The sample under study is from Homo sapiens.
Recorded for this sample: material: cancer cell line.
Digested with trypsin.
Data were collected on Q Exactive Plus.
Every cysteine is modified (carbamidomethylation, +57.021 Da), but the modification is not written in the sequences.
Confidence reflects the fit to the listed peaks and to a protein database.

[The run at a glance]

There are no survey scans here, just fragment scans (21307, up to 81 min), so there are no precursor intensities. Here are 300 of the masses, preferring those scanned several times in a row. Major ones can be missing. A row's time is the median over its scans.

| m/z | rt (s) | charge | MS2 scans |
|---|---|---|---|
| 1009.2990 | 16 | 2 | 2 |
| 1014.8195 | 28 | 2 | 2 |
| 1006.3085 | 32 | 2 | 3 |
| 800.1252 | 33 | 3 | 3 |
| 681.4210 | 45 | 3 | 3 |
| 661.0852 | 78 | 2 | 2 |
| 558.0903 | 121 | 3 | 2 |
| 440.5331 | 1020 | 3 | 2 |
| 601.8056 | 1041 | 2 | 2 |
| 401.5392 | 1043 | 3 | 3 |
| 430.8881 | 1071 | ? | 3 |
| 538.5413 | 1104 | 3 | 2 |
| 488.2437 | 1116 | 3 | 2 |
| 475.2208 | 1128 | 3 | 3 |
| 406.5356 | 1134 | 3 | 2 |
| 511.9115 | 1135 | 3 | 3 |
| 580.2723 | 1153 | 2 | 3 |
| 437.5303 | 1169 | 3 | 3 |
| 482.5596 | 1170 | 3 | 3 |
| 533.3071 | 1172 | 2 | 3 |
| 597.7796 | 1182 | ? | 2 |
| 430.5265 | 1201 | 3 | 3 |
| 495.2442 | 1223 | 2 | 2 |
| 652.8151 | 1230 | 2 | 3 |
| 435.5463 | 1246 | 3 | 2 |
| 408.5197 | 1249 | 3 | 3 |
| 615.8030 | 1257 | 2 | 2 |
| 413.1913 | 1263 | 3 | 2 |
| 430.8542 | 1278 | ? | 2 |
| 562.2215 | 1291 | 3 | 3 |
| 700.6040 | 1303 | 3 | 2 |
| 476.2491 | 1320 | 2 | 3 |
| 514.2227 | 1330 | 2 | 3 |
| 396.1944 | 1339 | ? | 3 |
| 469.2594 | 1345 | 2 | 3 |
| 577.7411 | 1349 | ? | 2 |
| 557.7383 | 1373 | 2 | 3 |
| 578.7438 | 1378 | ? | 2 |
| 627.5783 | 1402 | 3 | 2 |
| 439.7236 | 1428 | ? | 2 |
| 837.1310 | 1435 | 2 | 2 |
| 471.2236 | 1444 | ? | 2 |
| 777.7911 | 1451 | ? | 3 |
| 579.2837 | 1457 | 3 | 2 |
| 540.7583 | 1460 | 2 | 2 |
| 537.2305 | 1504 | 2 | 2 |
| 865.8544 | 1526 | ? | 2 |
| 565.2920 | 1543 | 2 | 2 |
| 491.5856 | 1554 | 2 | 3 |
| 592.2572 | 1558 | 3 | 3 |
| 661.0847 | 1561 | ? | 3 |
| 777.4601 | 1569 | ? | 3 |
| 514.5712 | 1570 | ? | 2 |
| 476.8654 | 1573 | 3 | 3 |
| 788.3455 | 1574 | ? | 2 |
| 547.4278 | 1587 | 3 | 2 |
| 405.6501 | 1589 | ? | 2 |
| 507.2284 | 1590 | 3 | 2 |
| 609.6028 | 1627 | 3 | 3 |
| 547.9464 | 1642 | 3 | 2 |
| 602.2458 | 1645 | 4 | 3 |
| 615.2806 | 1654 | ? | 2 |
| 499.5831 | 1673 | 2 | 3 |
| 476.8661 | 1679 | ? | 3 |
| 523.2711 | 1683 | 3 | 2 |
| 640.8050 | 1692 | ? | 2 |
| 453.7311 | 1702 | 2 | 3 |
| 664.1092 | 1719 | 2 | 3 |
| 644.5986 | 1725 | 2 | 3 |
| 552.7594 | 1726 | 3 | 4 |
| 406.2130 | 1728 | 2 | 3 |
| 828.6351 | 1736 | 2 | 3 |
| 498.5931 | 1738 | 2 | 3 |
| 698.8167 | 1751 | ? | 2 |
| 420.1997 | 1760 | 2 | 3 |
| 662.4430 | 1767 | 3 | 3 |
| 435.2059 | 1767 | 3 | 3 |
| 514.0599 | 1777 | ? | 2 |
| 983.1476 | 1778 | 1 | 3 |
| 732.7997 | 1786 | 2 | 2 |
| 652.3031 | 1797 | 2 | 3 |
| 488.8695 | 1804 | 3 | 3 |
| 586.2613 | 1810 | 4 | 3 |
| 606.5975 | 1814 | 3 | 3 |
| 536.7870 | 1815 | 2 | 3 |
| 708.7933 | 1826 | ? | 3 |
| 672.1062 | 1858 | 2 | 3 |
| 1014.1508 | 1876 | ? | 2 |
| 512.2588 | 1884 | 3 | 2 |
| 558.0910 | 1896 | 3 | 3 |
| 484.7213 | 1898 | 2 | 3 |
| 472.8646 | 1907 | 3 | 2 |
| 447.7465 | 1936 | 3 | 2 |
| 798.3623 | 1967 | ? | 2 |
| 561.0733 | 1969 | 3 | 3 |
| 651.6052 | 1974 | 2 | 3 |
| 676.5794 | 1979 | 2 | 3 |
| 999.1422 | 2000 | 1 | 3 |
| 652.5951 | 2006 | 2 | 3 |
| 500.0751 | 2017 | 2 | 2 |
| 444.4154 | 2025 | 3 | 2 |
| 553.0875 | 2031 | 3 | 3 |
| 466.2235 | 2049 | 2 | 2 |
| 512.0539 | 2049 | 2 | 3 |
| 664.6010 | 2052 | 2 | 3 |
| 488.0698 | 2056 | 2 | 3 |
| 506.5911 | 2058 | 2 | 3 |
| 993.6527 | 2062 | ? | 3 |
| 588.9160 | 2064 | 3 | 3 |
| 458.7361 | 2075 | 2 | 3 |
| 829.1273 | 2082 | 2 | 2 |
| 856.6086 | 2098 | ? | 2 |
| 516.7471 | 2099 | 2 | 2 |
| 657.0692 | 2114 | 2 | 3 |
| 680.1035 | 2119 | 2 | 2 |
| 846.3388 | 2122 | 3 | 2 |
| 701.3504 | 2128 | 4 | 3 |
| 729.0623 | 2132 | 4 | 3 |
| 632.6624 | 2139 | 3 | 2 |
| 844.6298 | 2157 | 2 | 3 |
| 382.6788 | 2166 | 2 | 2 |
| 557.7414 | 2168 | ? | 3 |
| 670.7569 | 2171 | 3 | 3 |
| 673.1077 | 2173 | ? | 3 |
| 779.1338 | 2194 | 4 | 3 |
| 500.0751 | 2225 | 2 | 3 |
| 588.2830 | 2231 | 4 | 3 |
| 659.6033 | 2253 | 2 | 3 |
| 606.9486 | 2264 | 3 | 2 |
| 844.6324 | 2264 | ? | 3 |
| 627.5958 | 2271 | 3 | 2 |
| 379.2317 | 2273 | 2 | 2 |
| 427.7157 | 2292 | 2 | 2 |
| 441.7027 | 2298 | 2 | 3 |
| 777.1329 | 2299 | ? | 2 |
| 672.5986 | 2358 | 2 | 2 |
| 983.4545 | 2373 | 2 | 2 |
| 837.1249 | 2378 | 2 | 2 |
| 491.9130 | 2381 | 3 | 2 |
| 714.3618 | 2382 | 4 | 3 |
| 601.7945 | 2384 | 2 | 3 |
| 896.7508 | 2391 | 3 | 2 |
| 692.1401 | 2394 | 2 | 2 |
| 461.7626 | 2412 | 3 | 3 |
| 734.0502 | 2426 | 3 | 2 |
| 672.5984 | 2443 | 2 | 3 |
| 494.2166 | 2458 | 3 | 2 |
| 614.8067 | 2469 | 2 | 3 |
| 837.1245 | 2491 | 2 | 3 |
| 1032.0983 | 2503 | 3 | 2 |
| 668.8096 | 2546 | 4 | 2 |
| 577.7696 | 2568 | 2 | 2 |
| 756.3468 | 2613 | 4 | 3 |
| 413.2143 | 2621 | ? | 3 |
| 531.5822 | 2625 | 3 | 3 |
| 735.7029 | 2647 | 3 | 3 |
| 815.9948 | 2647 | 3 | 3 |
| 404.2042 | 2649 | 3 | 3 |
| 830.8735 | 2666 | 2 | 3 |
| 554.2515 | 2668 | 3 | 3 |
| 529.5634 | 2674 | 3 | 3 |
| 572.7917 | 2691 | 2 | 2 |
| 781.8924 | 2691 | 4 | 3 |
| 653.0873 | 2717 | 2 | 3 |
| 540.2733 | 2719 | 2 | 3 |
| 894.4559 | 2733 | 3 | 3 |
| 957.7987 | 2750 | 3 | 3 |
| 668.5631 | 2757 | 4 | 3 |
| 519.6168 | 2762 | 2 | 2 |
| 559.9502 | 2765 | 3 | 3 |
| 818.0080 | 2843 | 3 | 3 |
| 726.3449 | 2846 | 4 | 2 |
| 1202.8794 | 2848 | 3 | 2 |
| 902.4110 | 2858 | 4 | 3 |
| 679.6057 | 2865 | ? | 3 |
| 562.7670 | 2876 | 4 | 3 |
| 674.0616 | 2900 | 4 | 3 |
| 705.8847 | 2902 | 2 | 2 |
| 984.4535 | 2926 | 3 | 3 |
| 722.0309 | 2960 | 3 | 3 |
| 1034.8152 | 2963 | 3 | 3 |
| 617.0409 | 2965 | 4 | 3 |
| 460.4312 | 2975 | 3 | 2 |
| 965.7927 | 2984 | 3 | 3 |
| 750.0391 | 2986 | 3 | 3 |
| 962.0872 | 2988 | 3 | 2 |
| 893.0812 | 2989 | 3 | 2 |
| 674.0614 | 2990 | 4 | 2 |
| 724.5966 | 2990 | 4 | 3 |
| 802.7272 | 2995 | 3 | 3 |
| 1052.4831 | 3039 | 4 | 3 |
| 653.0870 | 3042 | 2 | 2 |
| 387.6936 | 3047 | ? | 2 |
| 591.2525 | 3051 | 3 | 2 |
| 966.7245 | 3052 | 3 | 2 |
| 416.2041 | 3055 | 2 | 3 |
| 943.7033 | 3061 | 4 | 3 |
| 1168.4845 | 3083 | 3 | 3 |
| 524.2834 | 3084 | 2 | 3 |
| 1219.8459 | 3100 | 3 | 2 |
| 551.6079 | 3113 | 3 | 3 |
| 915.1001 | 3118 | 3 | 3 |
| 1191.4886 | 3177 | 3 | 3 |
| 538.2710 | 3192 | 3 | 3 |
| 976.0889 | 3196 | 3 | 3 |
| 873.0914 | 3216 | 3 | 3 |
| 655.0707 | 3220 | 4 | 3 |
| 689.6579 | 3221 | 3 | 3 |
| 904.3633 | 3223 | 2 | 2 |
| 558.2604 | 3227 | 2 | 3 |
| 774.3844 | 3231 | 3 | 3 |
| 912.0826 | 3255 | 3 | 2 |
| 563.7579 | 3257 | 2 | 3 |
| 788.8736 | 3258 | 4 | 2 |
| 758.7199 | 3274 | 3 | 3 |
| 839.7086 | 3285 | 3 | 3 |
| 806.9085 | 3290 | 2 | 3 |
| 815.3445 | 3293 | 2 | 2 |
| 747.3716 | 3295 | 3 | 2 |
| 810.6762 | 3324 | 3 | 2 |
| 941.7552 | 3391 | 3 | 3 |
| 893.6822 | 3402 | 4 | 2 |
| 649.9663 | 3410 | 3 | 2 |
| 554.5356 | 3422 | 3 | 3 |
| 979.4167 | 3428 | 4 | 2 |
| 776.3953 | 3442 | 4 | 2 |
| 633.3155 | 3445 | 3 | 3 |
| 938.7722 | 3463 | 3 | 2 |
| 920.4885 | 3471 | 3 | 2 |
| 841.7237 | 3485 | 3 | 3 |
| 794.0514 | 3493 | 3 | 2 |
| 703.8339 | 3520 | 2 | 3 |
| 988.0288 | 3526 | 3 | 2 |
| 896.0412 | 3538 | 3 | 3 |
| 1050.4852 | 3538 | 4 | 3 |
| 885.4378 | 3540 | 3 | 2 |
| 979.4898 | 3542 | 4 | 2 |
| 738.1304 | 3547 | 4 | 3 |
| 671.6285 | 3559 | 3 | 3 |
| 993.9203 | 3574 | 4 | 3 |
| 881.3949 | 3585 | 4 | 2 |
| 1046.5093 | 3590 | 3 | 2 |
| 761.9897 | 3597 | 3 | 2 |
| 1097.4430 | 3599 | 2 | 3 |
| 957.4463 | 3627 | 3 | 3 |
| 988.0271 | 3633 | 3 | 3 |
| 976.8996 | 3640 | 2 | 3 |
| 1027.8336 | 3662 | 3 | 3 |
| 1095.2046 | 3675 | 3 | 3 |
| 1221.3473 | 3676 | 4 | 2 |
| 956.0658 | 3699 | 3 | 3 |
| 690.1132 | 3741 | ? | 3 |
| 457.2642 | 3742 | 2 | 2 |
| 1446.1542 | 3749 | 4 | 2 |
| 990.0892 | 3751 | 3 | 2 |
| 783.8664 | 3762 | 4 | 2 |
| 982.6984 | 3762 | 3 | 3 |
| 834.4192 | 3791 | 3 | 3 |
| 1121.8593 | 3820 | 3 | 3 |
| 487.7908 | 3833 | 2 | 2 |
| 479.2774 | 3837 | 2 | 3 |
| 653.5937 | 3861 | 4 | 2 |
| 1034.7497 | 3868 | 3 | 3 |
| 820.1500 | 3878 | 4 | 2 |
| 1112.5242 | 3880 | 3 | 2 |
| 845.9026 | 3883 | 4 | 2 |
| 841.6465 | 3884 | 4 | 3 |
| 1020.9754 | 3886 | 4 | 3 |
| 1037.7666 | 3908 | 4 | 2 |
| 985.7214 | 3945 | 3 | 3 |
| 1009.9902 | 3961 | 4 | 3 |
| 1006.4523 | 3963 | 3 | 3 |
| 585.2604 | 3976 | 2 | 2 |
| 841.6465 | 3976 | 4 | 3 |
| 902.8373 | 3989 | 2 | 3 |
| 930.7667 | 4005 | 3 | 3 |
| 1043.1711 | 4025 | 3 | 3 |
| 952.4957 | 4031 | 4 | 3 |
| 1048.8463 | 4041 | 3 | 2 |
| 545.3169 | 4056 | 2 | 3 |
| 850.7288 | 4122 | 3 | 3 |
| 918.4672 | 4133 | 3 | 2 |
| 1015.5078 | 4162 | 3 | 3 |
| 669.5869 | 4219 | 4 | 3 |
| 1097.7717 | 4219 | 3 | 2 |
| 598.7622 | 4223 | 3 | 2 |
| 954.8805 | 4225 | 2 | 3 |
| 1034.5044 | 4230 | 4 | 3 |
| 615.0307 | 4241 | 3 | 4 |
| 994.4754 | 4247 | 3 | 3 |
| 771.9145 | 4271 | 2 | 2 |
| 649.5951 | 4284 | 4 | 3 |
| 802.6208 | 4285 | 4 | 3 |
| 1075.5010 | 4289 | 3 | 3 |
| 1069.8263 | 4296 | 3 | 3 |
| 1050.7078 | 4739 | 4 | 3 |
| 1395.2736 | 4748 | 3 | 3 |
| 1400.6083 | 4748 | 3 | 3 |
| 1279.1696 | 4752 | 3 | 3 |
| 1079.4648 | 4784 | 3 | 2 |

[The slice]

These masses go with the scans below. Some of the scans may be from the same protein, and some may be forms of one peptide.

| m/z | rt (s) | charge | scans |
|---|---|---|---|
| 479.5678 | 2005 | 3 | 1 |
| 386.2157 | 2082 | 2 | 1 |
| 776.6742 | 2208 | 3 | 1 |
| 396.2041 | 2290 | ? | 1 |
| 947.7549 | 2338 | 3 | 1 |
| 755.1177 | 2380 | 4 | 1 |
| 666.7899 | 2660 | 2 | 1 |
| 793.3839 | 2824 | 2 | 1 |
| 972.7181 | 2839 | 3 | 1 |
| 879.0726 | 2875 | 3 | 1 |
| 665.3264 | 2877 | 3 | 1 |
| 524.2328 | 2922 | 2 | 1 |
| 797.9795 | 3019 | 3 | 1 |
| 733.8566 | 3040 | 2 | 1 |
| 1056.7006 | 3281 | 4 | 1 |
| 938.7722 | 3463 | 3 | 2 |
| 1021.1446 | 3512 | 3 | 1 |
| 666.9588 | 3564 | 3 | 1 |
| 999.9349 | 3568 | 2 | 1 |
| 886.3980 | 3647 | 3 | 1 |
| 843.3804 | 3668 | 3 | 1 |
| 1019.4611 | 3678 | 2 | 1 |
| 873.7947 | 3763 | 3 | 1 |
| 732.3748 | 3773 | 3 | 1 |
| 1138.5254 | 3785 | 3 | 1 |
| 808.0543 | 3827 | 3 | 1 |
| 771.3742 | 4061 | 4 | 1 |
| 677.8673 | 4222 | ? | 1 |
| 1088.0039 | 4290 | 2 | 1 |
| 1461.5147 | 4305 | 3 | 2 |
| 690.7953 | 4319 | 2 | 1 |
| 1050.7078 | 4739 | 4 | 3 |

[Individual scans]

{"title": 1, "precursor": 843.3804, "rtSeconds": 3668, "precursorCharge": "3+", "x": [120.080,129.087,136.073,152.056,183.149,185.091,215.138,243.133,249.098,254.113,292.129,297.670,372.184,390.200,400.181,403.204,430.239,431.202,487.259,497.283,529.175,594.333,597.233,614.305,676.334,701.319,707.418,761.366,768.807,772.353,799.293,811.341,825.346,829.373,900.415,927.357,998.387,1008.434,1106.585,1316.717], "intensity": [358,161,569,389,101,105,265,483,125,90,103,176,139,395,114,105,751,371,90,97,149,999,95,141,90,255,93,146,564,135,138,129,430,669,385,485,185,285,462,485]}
What it could be: {"ELFIEEIQAGSQGQAGASDS(ph)PSAR": "80%", "ELFIEEIQAGSQGQAGAS(ph)DSPSAR": "10%"}
Fragment assignments for the leading candidate: imm(F) (120.080) | int PS (185.091) | a2 (215.138) | b2 (243.133) | b3-H2O (372.184) | b3 (390.200) | y4 (430.239) | y5 (597.233) | y7-H3PO4 (701.319) | b6 (761.366) | y8-H3PO4 (772.353) | y7 (799.293) | y9-H3PO4 (829.373) | y10-H3PO4 (900.415) | y9 (927.357) | y10 (998.387)

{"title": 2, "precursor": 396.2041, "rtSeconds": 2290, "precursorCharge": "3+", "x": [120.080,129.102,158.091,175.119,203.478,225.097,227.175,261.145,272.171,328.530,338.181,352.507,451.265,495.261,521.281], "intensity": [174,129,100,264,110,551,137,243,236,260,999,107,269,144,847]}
What it could be: {"SHLIVTS(ph)PPR": "80%", "SHLIVT(ph)SPPR": "20%"}
Fragment assignments for the leading candidate: y1-NH3 (158.091) | y1 (175.119) | b2 (225.097) | int LI (227.175) | y2 (272.171) | b3 (338.181) | b4 (451.265)

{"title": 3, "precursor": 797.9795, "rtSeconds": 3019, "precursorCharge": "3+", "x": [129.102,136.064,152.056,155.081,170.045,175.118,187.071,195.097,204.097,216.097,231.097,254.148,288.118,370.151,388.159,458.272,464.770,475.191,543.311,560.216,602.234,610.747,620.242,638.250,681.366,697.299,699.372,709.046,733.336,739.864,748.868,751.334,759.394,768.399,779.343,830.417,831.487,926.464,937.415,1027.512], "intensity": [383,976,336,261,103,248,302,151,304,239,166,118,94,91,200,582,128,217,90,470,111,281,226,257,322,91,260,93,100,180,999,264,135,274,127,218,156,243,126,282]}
What it could be: {"YSHSYLSDS(ph)DT(ph)EAKLTETNA": "20%", "YSHSYLS(ph)DS(ph)DTEAKLTETNA": "15%", "YSHSYLSDS(ph)DTEAKLT(ph)ETNA": "15%", "YSHSYLS(ph)DSDT(ph)EAKLTETNA": "15%"}
Fragment assignments for the leading candidate: y2-NH3 (187.071) | y2 (204.097) | y3-NH3 (288.118) | b3-H2O (370.151) | b3 (388.159) | b4 (475.191) | b5-H2O (620.242) | b5 (638.250) | b6-H2O (733.336) | b6 (751.334) | y7-NH3 (759.394) | y8-NH3 (830.417)

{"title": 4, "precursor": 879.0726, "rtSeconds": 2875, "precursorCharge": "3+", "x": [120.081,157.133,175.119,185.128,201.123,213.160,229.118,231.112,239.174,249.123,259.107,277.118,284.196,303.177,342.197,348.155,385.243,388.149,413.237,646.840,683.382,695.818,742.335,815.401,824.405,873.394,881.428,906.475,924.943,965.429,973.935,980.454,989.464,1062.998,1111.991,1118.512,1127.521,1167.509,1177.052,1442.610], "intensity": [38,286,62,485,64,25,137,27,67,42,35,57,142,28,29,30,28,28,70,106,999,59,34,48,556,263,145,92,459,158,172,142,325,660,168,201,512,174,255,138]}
What it could be: {"ALVEFESNPEETREPGS(ph)PPSVQR": "98%"}
Fragment assignments: imm(F) (120.081) | a2 (157.133) | y1 (175.119) | b2 (185.128) | int VE-CO (201.123) | int LV (213.160) | int VE (229.118) | int EF-CO (249.123) | int EF-H2O (259.107) | int EF (277.118) | b3 (284.196) | y2 (303.177) | y6^2 (342.197) | a4 (385.243) | b4 (413.237) | y12-H3PO4^2 (646.840) | y6 (683.382) | int PEETRE (742.335) | y15-H3PO4^2 (824.405) | y15^2 (873.394) | y16-H3PO4^2 (881.428) | y9-H3PO4 (906.475) | y17-H3PO4^2 (924.943) | y17^2 (973.935) | y18-H3PO4^2 (989.464) | y19-H3PO4^2 (1062.998) | y19^2 (1111.991) | y20-H3PO4^2 (1127.521) | y20-H2O^2 (1167.509) | y21-H3PO4^2 (1177.052)

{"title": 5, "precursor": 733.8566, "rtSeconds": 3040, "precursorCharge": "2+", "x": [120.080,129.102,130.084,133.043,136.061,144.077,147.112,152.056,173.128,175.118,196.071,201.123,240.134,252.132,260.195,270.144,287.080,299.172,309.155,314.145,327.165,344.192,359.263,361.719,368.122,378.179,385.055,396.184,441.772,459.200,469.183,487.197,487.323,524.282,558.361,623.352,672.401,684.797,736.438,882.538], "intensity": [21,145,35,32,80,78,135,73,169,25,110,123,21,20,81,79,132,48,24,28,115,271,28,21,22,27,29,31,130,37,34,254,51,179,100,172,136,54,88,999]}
What it could be: {"SLS(ph)GCPLNAQVIK": "98%"}
Fragment assignments: y1-H2O (129.102) | y1-NH3 (130.084) | imm(C(cam)) (133.043) | y1 (147.112) | a2 (173.128) | b2 (201.123) | y2 (260.195) | b3-H3PO4 (270.144) | int LNA (299.172) | int NAQ (314.145) | b4-H3PO4 (327.165) | y3 (359.263) | b3 (368.122) | int S(ph)GC (385.055) | y8^2 (441.772) | b5-H3PO4 (487.197) | y4 (487.323) | int PLNAQ (524.282) | y5 (558.361) | int PLNAQV (623.352) | y6 (672.401) | y8 (882.538)

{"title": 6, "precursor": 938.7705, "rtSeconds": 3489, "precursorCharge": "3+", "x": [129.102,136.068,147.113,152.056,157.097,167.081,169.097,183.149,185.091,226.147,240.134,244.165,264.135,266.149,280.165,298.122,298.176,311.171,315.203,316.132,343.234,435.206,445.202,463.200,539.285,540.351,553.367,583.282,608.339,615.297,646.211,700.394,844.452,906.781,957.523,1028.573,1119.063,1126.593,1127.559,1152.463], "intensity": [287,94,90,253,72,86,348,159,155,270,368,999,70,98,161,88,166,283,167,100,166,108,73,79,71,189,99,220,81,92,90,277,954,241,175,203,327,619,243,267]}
What it could be: {"T(ph)EN(deam)GTCPSPPQPLSPAAALGSGSAAAVPK": "90%"}
Fragment assignments: y1-H2O (129.102) | y1 (147.113) | int PAA (240.134) | y2 (244.165) | int PLS-H2O (280.165) | int PLS (298.176) | int PAAA (311.171) | y3 (343.234) | b6-H3PO4 (646.211) | y8 (700.394) | y10 (844.452) | y12 (1028.573) | b11-H3PO4 (1152.463)

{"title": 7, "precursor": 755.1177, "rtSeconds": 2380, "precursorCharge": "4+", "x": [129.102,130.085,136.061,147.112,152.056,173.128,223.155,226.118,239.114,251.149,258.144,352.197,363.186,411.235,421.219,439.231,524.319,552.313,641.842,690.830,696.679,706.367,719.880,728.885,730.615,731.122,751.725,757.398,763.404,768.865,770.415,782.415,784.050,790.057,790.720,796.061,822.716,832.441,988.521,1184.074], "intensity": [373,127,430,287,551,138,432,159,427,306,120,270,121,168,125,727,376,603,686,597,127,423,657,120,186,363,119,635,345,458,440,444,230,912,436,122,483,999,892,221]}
What it could be: {"VTTHIPQT(ph)PVRPETPNRT(ph)PSATLSEK": "70%", "VTTHIPQTPVRPET(ph)PNRT(ph)PSATLSEK": "15%"}
Fragment assignments for the leading candidate: y1-H2O (129.102) | y1-NH3 (130.085) | y1 (147.112) | a2 (173.128) | int HI-CO (223.155) | int PQ (226.118) | int TH (239.114) | int HI (251.149) | y2-H2O (258.144) | int THI (352.197) | y3 (363.186) | a4 (411.235) | b4-H2O (421.219) | b4 (439.231) | a5 (524.319) | b5 (552.313) | y12-H3PO4^2 (641.842) | y12^2 (690.830) | b13-H3PO4^2 (719.880) | precursor-H3PO4^4 (730.615) | b14-H3PO4^2 (770.415) | y21^3 (822.716) | y8 (832.441)

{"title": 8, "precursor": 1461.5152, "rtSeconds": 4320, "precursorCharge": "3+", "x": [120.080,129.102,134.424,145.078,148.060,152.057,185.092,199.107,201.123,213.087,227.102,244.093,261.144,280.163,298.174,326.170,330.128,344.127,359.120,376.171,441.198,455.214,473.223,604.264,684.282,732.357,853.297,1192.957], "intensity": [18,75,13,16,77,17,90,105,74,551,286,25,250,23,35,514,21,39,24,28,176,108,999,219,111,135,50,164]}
What it could be: {"FS(ph)EM(ox)MNNMGGDEDVDLPEVDGADDDSQDS(ph)DDEKMPDLE": "15%", "FSEM(ox)MNNMGGDEDVDLPEVDGADDDS(ph)QDS(ph)DDEKMPDLE": "10%", "FS(ph)EMM(ox)NNMGGDEDVDLPEVDGADDDS(ph)QDSDDEKMPDLE": "10%", "FS(ph)EM(ox)MNNMGGDEDVDLPEVDGADDDS(ph)QDSDDEKMPDLE": "10%"}
Fragment assignments for the leading candidate: imm(F) (120.080) | y1 (148.060) | int PD-CO (185.092) | int PE-CO (199.107) | int PD (213.087) | int PE (227.102) | int QD (244.093) | y2 (261.144) | int DLP (326.170) | int DVD (330.128) | int MPD (344.127) | int GGDE (359.120) | y3 (376.171) | int PEVD (441.198) | y4-H2O (455.214) | y4 (473.223) | y5 (604.264) | y6 (732.357)

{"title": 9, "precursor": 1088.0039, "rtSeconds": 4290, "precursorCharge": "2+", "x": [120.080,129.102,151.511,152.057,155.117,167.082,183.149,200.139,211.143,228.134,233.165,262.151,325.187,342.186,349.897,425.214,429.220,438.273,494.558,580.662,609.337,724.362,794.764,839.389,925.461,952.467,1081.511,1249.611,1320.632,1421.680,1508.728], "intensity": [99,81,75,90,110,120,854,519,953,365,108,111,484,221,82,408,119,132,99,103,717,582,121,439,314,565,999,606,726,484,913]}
What it could be: {"NLPIMSTAS(ph)VEIDDALYSR": "99%"}
Fragment assignments: int LP-CO (183.149) | a2 (200.139) | int LP (211.143) | b2 (228.134) | y2 (262.151) | b3 (325.187) | int PIM (342.186) | y3 (425.214) | int PIMS (429.220) | b4 (438.273) | y5 (609.337) | y6 (724.362) | y7 (839.389) | y17-H3PO4^2 (925.461) | y8 (952.467) | y9 (1081.511) | y11-H3PO4 (1249.611) | y12-H3PO4 (1320.632) | y13-H3PO4 (1421.680) | y14-H3PO4 (1508.728)

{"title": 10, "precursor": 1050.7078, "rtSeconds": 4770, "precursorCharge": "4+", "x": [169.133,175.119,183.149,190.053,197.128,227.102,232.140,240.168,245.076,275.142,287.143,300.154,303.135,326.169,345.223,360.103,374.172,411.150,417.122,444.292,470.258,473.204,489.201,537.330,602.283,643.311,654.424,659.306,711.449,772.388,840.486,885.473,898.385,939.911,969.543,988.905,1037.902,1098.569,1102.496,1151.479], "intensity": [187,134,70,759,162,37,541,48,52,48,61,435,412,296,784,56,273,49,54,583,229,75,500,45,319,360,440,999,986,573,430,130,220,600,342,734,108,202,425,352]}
What it could be: no peptide assigned

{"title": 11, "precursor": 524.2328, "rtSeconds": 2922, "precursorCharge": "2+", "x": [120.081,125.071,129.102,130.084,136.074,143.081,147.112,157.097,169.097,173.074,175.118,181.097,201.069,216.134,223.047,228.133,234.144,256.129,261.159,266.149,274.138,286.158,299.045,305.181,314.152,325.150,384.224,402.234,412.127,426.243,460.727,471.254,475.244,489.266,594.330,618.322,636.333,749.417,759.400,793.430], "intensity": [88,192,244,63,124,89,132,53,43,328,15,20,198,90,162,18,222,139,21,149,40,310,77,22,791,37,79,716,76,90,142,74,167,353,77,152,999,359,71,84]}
What it could be: {"S(ph)MIFSPASK": "99%"}
Fragment assignments: imm(F) (120.081) | y1-H2O (129.102) | y1-NH3 (130.084) | y1 (147.112) | int PA (169.097) | b2-H3PO4 (201.069) | y2-H2O (216.134) | y2 (234.144) | int SPA (256.129) | int IF (261.159) | b2 (299.045) | y3 (305.181) | b3-H3PO4 (314.152) | y4-H2O (384.224) | y4 (402.234) | b3 (412.127) | y5-H2O (471.254) | precursor-H3PO4^2 (475.244) | y5 (489.266) | y6-H2O (618.322) | y6 (636.333) | y7 (749.417)

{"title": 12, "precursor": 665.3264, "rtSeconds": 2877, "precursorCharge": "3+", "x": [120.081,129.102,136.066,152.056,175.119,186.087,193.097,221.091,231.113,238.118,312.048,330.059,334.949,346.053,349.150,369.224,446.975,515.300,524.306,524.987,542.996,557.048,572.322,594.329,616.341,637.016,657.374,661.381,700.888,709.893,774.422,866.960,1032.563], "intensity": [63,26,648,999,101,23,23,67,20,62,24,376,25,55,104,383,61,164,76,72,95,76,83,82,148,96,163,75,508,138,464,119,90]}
What it could be: {"YGQFSGLNPGGRPIT(ph)PPR": "99%"}
Fragment assignments: imm(F) (120.081) | y1 (175.119) | int GQ (186.087) | a2 (193.097) | b2 (221.091) | b3 (349.150) | y3 (369.224) | y10-H3PO4^2 (515.300) | y11-H3PO4^2 (572.322) | y13-H3PO4^2 (657.374) | y14-H3PO4^2 (700.888) | y15-H3PO4^2 (774.422) | y17-H3PO4^2 (866.960)

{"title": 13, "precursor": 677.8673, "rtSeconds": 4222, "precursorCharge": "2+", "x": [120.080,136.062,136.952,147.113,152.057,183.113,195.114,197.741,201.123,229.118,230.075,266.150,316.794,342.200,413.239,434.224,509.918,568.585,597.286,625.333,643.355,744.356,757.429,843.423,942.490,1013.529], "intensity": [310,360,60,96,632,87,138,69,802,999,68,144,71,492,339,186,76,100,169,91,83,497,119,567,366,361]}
What it could be: {"DLLAVVFYGTEK": "99%"}
Fragment assignments: imm(F) (120.080) | y1 (147.113) | a2 (201.123) | b2 (229.118) | b3 (342.200) | b4 (413.239) | y4 (434.224) | y5 (597.286) | y6 (744.356) | y7 (843.423) | y8 (942.490) | y9 (1013.529)

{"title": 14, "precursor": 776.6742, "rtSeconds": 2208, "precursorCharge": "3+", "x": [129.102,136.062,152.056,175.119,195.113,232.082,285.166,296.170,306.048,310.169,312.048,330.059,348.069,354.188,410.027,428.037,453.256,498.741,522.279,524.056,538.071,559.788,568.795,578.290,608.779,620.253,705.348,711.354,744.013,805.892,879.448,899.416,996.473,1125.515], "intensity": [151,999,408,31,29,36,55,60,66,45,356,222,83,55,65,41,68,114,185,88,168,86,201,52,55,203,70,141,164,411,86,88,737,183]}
What it could be: {"RQS(ph)VS(ph)PPYKEPSAYQSSTR": "99%"}
Fragment assignments: y1 (175.119) | b2 (285.166) | b3-H3PO4 (354.188) | b4-H3PO4 (453.256) | y9^2 (498.741) | y5 (578.290) | b5-H3PO4 (620.253) | precursor-H3PO4^3 (744.013) | y14^2 (805.892) | y8 (899.416) | y9 (996.473) | y10 (1125.515)

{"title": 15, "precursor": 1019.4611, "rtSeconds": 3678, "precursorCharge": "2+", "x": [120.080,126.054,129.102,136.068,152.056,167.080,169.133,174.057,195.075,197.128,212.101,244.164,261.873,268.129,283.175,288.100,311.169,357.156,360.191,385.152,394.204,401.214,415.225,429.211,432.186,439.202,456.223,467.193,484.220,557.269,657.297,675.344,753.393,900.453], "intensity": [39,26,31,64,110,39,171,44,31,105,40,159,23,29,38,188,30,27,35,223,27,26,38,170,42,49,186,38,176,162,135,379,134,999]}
What it could be: {"(ac)-MNPVYS(ph)PVQPGAPYGNPK": "85%"}
Fragment assignments: y1-H2O (129.102) | int PV-CO (169.133) | b1 (174.057) | int PV (197.128) | int NP (212.101) | y2 (244.164) | b2 (288.100) | int NPV (311.169) | a3 (357.156) | int PVY (360.191) | b3 (385.152) | y4 (415.225) | int PYGN (432.186) | a4 (456.223) | b4-NH3 (467.193) | b4 (484.220) | y6 (675.344) | y9 (900.453)

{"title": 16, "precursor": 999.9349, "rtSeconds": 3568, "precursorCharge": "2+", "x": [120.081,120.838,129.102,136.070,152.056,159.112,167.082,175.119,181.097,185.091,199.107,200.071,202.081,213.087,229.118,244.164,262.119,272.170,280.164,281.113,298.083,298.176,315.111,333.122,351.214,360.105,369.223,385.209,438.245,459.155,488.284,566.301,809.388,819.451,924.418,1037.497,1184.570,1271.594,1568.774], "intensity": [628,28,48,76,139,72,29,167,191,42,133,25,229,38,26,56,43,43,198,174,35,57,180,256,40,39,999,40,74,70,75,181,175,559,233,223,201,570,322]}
What it could be: {"NSMPTVSFLDQDQS(ph)PPR": "99%"}
Fragment assignments: imm(F) (120.081) | y1 (175.119) | int PT-H2O (181.097) | int PT (199.107) | b2 (202.081) | int LD (229.118) | y2 (272.170) | int PTV-H2O (280.164) | int PTV (298.176) | b3-H2O (315.111) | b3 (333.122) | y3-H2O (351.214) | y3 (369.223) | int PTVS (385.209) | y4-H3PO4 (438.245) | y5-H3PO4 (566.301) | y7-H3PO4 (809.388) | y8-H3PO4 (924.418) | y9-H3PO4 (1037.497) | y10-H3PO4 (1184.570) | y11-H3PO4 (1271.594) | y14-H3PO4 (1568.774)

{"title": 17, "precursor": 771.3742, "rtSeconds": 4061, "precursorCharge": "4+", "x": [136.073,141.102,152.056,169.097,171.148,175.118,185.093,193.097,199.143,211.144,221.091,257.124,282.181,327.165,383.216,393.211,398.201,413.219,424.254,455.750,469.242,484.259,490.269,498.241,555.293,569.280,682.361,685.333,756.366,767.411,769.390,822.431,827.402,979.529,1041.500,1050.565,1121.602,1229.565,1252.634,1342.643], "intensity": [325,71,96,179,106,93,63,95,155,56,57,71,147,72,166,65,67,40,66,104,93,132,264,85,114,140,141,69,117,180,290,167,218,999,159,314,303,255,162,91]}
What it could be: {"SKSLS(ph)PS(ph)LLGYQQPALMAAPLSLADAHR": "20%", "S(ph)KSLS(ph)PSLLGYQQPALMAAPLSLADAHR": "20%", "SKS(ph)LS(ph)PSLLGYQQPALMAAPLSLADAHR": "15%", "SKSLS(ph)PSLLGY(ph)QQPALMAAPLSLADAHR": "10%"}
Fragment assignments for the leading candidate: int PA-CO (141.102) | int PA (169.097) | y1 (175.118) | int GY-CO (193.097) | int PL (211.144) | int GY (221.091) | int QQ (257.124) | int PAL (282.181) | y3 (383.216) | int PALM (413.219) | int PALMA (484.259) | y9^2 (490.269) | y4 (498.241) | int PALMAA (555.293) | y5 (569.280) | y6 (682.361) | y15^2 (767.411) | y7 (769.390) | y16-H2O^2 (822.431) | y9 (979.529) | y10 (1050.565) | y11 (1121.602) | y12 (1252.634)
Likely also present: VVIGMDVAASEFFR (2+, m/z 770.89): b2 (199.143) | y5 (685.333) | y6 (756.366) | y7 (827.402) | y9 (1041.500) | y11 (1229.565) | y12 (1342.643)

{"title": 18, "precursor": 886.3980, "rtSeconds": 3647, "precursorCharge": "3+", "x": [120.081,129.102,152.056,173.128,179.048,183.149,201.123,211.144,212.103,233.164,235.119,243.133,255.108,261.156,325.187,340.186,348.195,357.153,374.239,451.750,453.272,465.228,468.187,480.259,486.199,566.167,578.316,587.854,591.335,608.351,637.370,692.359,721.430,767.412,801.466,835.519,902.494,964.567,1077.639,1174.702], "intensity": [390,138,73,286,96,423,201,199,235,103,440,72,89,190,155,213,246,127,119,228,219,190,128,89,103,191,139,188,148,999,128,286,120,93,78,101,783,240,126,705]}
What it could be: {"SLFLEAACHDSDS(ph)LEPLNLSSGSK": "65%", "SLFLEAACHDS(ph)DSLEPLNLSSGSK": "25%"}
Fragment assignments for the leading candidate: imm(F) (120.081) | y1-H2O (129.102) | a2 (173.128) | b2 (201.123) | int PLN (325.187) | int LEP (340.186) | b3 (348.195) | y9^2 (451.750) | int LEPL (453.272) | y5 (465.228) | y6 (578.316) | y7 (692.359) | y9 (902.494)

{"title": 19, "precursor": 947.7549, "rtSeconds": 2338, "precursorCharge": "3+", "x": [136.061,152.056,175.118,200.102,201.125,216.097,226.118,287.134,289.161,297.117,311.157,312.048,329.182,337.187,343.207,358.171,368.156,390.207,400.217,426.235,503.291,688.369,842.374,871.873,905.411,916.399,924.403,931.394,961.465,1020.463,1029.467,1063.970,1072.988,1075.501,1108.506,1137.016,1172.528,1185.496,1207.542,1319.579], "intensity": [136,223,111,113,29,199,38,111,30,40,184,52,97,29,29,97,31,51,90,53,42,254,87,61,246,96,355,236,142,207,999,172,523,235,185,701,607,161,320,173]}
What it could be: {"LSQAAGASPLS(ph)ESDKEDNGSEGQLTNR": "50%", "LSQAAGASPLSES(ph)DKEDNGSEGQLTNR": "50%"}
Fragment assignments for the leading candidate: y1 (175.118) | int QA (200.102) | b2 (201.125) | int SQ (216.097) | int SQA (287.134) | y2 (289.161) | b3 (329.182) | int SQAA (358.171) | y3 (390.207) | b4 (400.217) | y4 (503.291) | y6 (688.369) | y17-H3PO4^2 (924.403) | y9 (961.465) | y19-H3PO4^2 (1029.467) | y20-H3PO4^2 (1072.988) | y10 (1075.501) | y21-H3PO4^2 (1108.506) | y22-H3PO4^2 (1137.016) | y11-H2O (1172.528) | y12 (1319.579)

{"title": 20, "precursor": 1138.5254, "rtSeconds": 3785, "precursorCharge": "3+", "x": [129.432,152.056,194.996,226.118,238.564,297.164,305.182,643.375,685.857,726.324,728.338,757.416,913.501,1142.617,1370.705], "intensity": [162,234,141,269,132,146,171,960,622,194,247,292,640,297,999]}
What it could be: {"MGITGNTS(ph)PFGQPFSQAGGQPMGATGVNPQLASK": "40%", "MGITGNTSPFGQPFS(ph)QAGGQPMGATGVNPQLASK": "5%", "MGIT(ph)GNTSPFGQPFSQAGGQPMGATGVNPQLASK": "5%", "MGITGNT(ph)SPFGQPFSQAGGQPMGATGVNPQLASK": "5%"}
Fragment assignments for the leading candidate: int QP (226.118) | y3 (305.182) | y6 (643.375) | y14^2 (685.857) | y7 (757.416) | y9 (913.501) | y12 (1142.617) | y14 (1370.705)

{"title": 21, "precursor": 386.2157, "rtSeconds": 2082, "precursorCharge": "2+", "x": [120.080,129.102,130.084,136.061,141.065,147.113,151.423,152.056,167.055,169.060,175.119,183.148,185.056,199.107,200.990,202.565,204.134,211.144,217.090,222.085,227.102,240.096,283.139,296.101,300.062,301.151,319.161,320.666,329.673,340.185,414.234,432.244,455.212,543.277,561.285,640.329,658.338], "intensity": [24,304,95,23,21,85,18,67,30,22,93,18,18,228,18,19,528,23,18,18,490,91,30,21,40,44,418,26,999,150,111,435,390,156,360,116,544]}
What it could be: {"Q(deam)PLDLGK": "80%"}
Fragment assignments: y1-H2O (129.102) | y1-NH3 (130.084) | y1 (147.113) | int PL-CO (183.148) | a2 (199.107) | y2 (204.134) | int PL (211.144) | b2 (227.102) | b3 (340.185) | y4-H2O (414.234) | y4 (432.244) | b4 (455.212)

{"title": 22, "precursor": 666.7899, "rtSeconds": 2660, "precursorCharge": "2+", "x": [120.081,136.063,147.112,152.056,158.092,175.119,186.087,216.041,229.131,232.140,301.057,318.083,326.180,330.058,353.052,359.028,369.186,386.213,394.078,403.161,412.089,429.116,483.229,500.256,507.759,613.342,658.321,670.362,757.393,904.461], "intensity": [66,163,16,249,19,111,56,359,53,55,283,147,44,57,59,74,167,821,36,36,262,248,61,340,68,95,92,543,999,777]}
What it could be: {"Y(ph)GQFSGLNPGGR": "99%"}
Fragment assignments: imm(F) (120.081) | y1-NH3 (158.092) | y1 (175.119) | int GQ (186.087) | a1 (216.041) | y2 (232.140) | b2 (301.057) | y4-NH3 (369.186) | y4 (386.213) | b3-NH3 (412.089) | b3 (429.116) | y5-NH3 (483.229) | y5 (500.256) | y10-H2O^2 (507.759) | y6 (613.342) | y7 (670.362) | y8 (757.393) | y9 (904.461)

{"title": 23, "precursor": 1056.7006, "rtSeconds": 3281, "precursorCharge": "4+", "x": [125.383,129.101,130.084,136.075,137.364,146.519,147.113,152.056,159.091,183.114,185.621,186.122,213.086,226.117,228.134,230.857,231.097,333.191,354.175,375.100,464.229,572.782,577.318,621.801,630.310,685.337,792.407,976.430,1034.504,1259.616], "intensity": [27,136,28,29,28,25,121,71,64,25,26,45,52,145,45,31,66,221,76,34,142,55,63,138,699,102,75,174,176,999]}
What it could be: {"YGTELNQGDMKPPS(ph)YDSDEGNETEVQPQQNSQLMWK": "20%", "YGTELNQGDMKPPSYDS(ph)DEGNETEVQPQQNSQLMWK": "20%", "YGT(ph)ELNQGDMKPPSYDSDEGNETEVQPQQNSQLMWK": "10%", "YGTELNQGDMKPPSYDSDEGNET(ph)EVQPQQNSQLMWK": "10%"}
Fragment assignments for the leading candidate: y1-H2O (129.101) | y1-NH3 (130.084) | imm(Y) (136.075) | y1 (147.113) | imm(W) (159.091) | int TE-H2O (213.086) | int QP (226.117) | int LN (228.134) | int TE (231.097) | y2 (333.191) | int QPQ (354.175) | y3 (464.229) | y9-H2O^2 (572.782) | y4 (577.318) | y10-NH3^2 (621.801) | y10^2 (630.310) | y11-H2O^2 (685.337) | y6 (792.407) | y8 (1034.504) | y10 (1259.616)

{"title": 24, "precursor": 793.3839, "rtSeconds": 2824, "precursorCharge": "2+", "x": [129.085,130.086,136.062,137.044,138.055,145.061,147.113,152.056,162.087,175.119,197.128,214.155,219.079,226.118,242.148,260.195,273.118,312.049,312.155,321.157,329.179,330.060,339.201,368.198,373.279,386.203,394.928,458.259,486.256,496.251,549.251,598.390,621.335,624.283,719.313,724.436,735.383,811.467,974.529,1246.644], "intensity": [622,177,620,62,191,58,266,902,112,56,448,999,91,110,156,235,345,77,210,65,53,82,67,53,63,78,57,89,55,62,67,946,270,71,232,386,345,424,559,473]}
What it could be: {"QISGQYSGS(ph)PQLLK": "95%"}
Fragment assignments: y1-NH3 (130.086) | int SG (145.061) | y1 (147.113) | a2 (214.155) | int PQ (226.118) | b2 (242.148) | y2 (260.195) | int SGQ (273.118) | b3-NH3 (312.155) | b3 (329.179) | int PQL (339.201) | b4-H2O (368.198) | y3 (373.279) | b4 (386.203) | b5-H2O (496.251) | y5 (598.390) | y7-H3PO4 (724.436) | y8-H3PO4 (811.467) | y9-H3PO4 (974.529) | y12-H3PO4 (1246.644)

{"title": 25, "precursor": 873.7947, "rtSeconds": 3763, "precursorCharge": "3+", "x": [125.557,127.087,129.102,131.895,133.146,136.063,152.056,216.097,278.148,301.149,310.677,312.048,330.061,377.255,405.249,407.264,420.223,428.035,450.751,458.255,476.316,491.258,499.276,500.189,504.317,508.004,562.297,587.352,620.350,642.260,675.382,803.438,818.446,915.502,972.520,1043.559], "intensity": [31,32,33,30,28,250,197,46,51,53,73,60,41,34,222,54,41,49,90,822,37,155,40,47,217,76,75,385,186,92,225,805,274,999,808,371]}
What it could be: {"T(ph)PPAAAALGAPPPLVTAAGPPTPPGPPR": "90%"}
Fragment assignments: b3-H3PO4 (278.148) | int TAAG (301.149) | y6^2 (310.677) | int PPPL (405.249) | int PPLV (407.264) | b5-H3PO4 (420.223) | y9^2 (458.255) | b6-H3PO4 (491.258) | b5-H2O (500.189) | int PPPLV (504.317) | b7-H3PO4 (562.297) | y6 (620.350) | b7-H2O (642.260) | b8-H3PO4 (675.382) | b10-H3PO4 (803.438) | y8 (818.446) | y9 (915.502) | y10 (972.520) | y11 (1043.559)

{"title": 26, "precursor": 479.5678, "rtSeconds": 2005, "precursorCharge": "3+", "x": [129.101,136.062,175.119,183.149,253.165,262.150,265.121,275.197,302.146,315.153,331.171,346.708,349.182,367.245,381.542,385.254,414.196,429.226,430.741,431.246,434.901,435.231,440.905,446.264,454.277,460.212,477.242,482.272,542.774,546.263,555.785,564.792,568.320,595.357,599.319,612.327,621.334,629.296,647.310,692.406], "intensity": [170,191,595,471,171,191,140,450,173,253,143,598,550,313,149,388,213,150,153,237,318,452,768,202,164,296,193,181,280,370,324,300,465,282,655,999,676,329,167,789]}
What it could be: {"PLRPLDTS(ph)QSSR": "95%", "PLRPLDT(ph)SQSSR": "5%"}
Fragment assignments for the leading candidate: y1 (175.119) | a2 (183.149) | y2 (262.150) | y3-H2O (331.171) | b6^2 (346.708) | y3 (349.182) | b3 (367.245) | y4-NH3 (460.212) | y4 (477.242) | int RPLD (482.272) | y5-H3PO4 (546.263) | y10-H3PO4^2 (564.792) | y11-H3PO4^2 (621.334) | y6-H3PO4 (647.310) | b6 (692.406)

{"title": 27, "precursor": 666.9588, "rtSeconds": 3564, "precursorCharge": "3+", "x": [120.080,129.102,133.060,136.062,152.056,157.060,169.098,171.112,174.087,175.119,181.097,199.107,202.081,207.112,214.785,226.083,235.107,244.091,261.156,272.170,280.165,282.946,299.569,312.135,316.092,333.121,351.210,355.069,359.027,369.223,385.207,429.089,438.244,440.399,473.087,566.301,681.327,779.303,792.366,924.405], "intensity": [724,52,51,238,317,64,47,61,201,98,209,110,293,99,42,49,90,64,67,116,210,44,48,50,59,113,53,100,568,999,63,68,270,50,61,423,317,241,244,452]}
The same neutral mass as scan 16, in a different charge state and at about the same time. Shared peaks include that scan's b2, b3, y1, y2 and y3.
What it could be: {"NSMPTVSFLDQDQS(ph)PPR": "99%"}
Fragment assignments: imm(F) (120.080) | int PT-CO (171.112) | a2 (174.087) | y1 (175.119) | int PT-H2O (181.097) | int PT (199.107) | b2 (202.081) | int SF-CO (207.112) | int SF (235.107) | int DQ (244.091) | y2 (272.170) | b3-NH3 (316.092) | b3 (333.121) | y3-H2O (351.210) | y3 (369.223) | int PTVS (385.207) | y4-H3PO4 (438.244) | y5-H3PO4 (566.301) | y6-H3PO4 (681.327) | y6 (779.303) | y8-H3PO4 (924.405)

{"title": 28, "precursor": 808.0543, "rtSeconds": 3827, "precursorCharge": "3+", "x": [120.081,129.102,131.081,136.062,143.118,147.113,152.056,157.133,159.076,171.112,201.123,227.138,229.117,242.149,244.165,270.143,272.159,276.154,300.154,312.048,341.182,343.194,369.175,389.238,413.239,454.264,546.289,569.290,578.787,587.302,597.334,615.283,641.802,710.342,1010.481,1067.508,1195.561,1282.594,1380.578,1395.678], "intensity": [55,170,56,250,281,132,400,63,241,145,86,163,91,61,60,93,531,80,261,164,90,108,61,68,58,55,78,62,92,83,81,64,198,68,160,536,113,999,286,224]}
What it could be: {"TGIASSILDAISQGSES(ph)QHALEK": "55%", "TGIASSILDAISQGS(ph)ESQHALEK": "40%"}
Fragment assignments for the leading candidate: y1-H2O (129.102) | a2 (131.081) | int GI-CO (143.118) | y1 (147.113) | b2 (159.076) | int GI (171.112) | int SI (201.123) | int LD (229.117) | int GIA (242.149) | a3 (244.165) | b3 (272.159) | y2 (276.154) | int LDA (300.154) | b4 (343.194) | y3 (389.238) | int ILDA (413.239) | y5 (597.334) | y12-H3PO4^2 (641.802) | y9-H3PO4 (1010.481) | y10-H3PO4 (1067.508) | y11-H3PO4 (1195.561) | y12-H3PO4 (1282.594) | y12 (1380.578) | y13-H3PO4 (1395.678)

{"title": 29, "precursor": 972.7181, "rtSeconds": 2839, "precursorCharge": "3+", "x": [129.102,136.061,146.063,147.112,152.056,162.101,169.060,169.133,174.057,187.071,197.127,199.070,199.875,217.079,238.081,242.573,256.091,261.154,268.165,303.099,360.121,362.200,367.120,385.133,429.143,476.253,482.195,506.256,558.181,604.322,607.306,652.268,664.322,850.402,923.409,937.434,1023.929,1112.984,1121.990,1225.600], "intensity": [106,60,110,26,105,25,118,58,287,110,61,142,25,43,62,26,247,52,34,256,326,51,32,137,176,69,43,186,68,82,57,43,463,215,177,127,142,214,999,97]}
What it could be: {"(ac)-MEGSEPVAAHQGEEAS(ph)CSSWGTGSTNK": "65%", "(ac)-MEGSEPVAAHQGEEASCS(ph)SWGTGSTNK": "30%"}
Fragment assignments for the leading candidate: y1-H2O (129.102) | a1 (146.063) | y1 (147.112) | int EG-H2O (169.060) | int PV-CO (169.133) | b1 (174.057) | int EG (187.071) | int PV (197.127) | int SE-H2O (199.070) | int SE (217.079) | y2 (261.154) | int PVA (268.165) | b2 (303.099) | b3 (360.121) | y3 (362.200) | b4-H2O (429.143) | y5 (506.256) | b5-H2O (558.181) | y6 (607.306) | y7 (664.322) | y8 (850.402) | y9 (937.434) | y20-H3PO4^2 (1023.929) | y22-H3PO4^2 (1121.990)

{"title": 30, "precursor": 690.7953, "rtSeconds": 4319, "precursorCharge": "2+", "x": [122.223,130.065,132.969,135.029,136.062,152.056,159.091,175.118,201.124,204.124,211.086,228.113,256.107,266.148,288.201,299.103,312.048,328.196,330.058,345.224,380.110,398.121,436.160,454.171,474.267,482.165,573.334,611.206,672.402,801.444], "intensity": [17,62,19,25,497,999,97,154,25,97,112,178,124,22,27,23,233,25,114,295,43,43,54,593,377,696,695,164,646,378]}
What it could be: {"(pyro)-QDS(ph)WEVVEGLR": "99%"}
Fragment assignments: imm(W) (159.091) | y1 (175.118) | y2 (288.201) | y3-NH3 (328.196) | y3 (345.224) | y4 (474.267) | b4-H3PO4 (482.165) | y5 (573.334) | b5-H3PO4 (611.206) | y6 (672.402) | y7 (801.444)

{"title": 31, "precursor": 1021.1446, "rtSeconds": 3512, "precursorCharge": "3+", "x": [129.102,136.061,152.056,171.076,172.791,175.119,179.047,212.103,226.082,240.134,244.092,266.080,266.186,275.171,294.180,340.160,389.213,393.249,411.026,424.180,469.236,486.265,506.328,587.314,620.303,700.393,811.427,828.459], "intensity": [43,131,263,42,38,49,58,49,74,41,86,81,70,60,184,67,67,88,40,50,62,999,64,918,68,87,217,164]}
What it could be: {"ENT(ph)PPVVISADQMVNEDSQVQITPNQK": "60%", "ENTPPVVISADQMVNEDS(ph)QVQITPNQK": "20%", "ENTPPVVIS(ph)ADQMVNEDSQVQITPNQK": "10%"}
Fragment assignments for the leading candidate: y1-H2O (129.102) | int PN (212.103) | b2-H2O (226.082) | b2 (244.092) | y2 (275.171) | int PPV (294.180) | int PNQ (340.160) | y3 (389.213) | int PPVV (393.249) | b4-H3PO4 (424.180) | y4-NH3 (469.236) | y4 (486.265) | y5 (587.314) | b6-H3PO4 (620.303) | y6 (700.393) | y7-NH3 (811.427) | y7 (828.459)

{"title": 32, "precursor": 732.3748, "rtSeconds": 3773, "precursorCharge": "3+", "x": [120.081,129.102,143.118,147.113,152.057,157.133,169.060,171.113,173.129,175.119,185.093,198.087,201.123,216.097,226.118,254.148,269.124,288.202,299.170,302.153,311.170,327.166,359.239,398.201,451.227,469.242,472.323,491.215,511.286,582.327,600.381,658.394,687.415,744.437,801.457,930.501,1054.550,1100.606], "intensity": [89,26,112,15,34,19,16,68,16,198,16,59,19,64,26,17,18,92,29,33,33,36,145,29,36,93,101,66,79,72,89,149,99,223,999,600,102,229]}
What it could be: {"AGSAT(ph)VLSGSIAGLEGGSQLALR": "50%", "AGSATVLSGS(ph)IAGLEGGSQLALR": "20%", "AGSATVLS(ph)GSIAGLEGGSQLALR": "15%", "AGS(ph)ATVLSGSIAGLEGGSQLALR": "10%"}
Fragment assignments for the leading candidate: int GL-CO (143.118) | int GL (171.113) | int LS-CO (173.129) | y1 (175.119) | b3-H2O (198.087) | int LS (201.123) | b3 (216.097) | b4-H2O (269.124) | y2 (288.202) | y3 (359.239) | b6-H3PO4 (469.242) | y4 (472.323) | b7-H3PO4 (582.327) | y5 (600.381) | y6 (687.415) | y7 (744.437) | y8 (801.457) | y9 (930.501) | b13-H3PO4 (1054.550) | y11 (1100.606)

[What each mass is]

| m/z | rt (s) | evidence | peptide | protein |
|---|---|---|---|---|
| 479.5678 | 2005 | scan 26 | PLRPLDTS(ph)QSSR (site uncertain) | CBL |
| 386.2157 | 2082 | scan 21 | Q(deam)PLDLGK (uncertain) | RGS14, if the peptide is right |
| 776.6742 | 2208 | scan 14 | RQS(ph)VS(ph)PPYKEPSAYQSSTR | CDK12 |
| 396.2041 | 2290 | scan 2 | SHLIVTS(ph)PPR (site uncertain) | ZNF395 |
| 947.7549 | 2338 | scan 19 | LSQAAGASPLS(ph)ESDKEDNGSEGQLTNR (site uncertain) | KIF26B |
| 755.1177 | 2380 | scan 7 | VTTHIPQT(ph)PVRPETPNRT(ph)PSATLSEK (site uncertain) | TAF3 |
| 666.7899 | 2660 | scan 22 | Y(ph)GQFSGLNPGGR | PPP1CA |
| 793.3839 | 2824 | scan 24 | QISGQYSGS(ph)PQLLK | DOCK7 |
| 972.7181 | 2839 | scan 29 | (ac)-MEGSEPVAAHQGEEAS(ph)CSSWGTGSTNK (site uncertain) | UBA6 |
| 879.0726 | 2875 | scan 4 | ALVEFESNPEETREPGS(ph)PPSVQR | CCDC86 |
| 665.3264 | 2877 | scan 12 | YGQFSGLNPGGRPIT(ph)PPR | PPP1CA |
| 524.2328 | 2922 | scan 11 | S(ph)MIFSPASK | STIM2 |
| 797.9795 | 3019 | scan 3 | YSHSYLSDS(ph)DT(ph)EAKLTETNA (only a guess) | MYO18A, if the peptide is right |
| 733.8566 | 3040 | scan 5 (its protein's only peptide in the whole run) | SLS(ph)GCPLNAQVIK | ST18 (rests on one peptide) |
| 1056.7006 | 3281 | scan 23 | YGTELNQGDMKPPS(ph)YDSDEGNETEVQPQQNSQLMWK (only a guess) | STRN, if the peptide is right |
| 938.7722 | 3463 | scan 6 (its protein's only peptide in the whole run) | T(ph)EN(deam)GTCPSPPQPLSPAAALGSGSAAAVPK | FOXC1 (rests on one peptide) |
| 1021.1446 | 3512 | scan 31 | ENT(ph)PPVVISADQMVNEDSQVQITPNQK (site uncertain) | RIF1 |
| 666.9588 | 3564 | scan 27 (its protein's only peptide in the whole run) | NSMPTVSFLDQDQS(ph)PPR | ARHGAP32 (rests on one peptide) |
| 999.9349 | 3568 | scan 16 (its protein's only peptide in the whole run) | NSMPTVSFLDQDQS(ph)PPR | ARHGAP32 (rests on one peptide) |
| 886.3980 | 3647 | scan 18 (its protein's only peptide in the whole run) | SLFLEAACHDSDS(ph)LEPLNLSSGSK (site uncertain) | ELK3 (rests on one peptide) |
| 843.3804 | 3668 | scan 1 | ELFIEEIQAGSQGQAGASDS(ph)PSAR (site uncertain) | CUX1 |
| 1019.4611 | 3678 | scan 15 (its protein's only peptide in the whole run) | (ac)-MNPVYS(ph)PVQPGAPYGNPK | FAM168A (rests on one peptide) |
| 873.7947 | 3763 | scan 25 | T(ph)PPAAAALGAPPPLVTAAGPPTPPGPPR | FBRSL1 |
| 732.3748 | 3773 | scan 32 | AGSAT(ph)VLSGSIAGLEGGSQLALR (site uncertain) | MYO18A |
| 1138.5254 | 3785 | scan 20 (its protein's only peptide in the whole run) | MGITGNTS(ph)PFGQPFSQAGGQPMGATGVNPQLASK (only a guess) | CREBBP, if the peptide is right (rests on one peptide) |
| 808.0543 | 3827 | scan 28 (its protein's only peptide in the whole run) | TGIASSILDAISQGSES(ph)QHALEK (site uncertain) | RAVER2 (rests on one peptide) |
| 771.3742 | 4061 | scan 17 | SKSLS(ph)PS(ph)LLGYQQPALMAAPLSLADAHR (only a guess) | NFATC2, if the peptide is right |
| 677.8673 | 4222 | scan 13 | DLLAVVFYGTEK | XRCC6 |
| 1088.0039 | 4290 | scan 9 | NLPIMSTAS(ph)VEIDDALYSR | UBA6 |
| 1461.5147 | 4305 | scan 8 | FS(ph)EM(ox)MNNMGGDEDVDLPEVDGADDDSQDS(ph)DDEKMPDLE (only a guess) | PTGES3, if the peptide is right |
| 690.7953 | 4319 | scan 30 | (pyro)-QDS(ph)WEVVEGLR | OSBPL3 |
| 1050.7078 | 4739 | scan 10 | unassigned | - |

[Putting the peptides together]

- Scans 9 and 29: 2 peptides of Ubiquitin-like modifier-activating enzyme 6 (UBA6, A0AVT1). These scans cover residues 1-46 of its 1052 residues.
- Scans 12 and 22: 2 peptides of Serine/threonine-protein phosphatase PP1-alpha catalytic subunit (PPP1CA, P62136). These scans cover residues 306-323 of its 330 residues.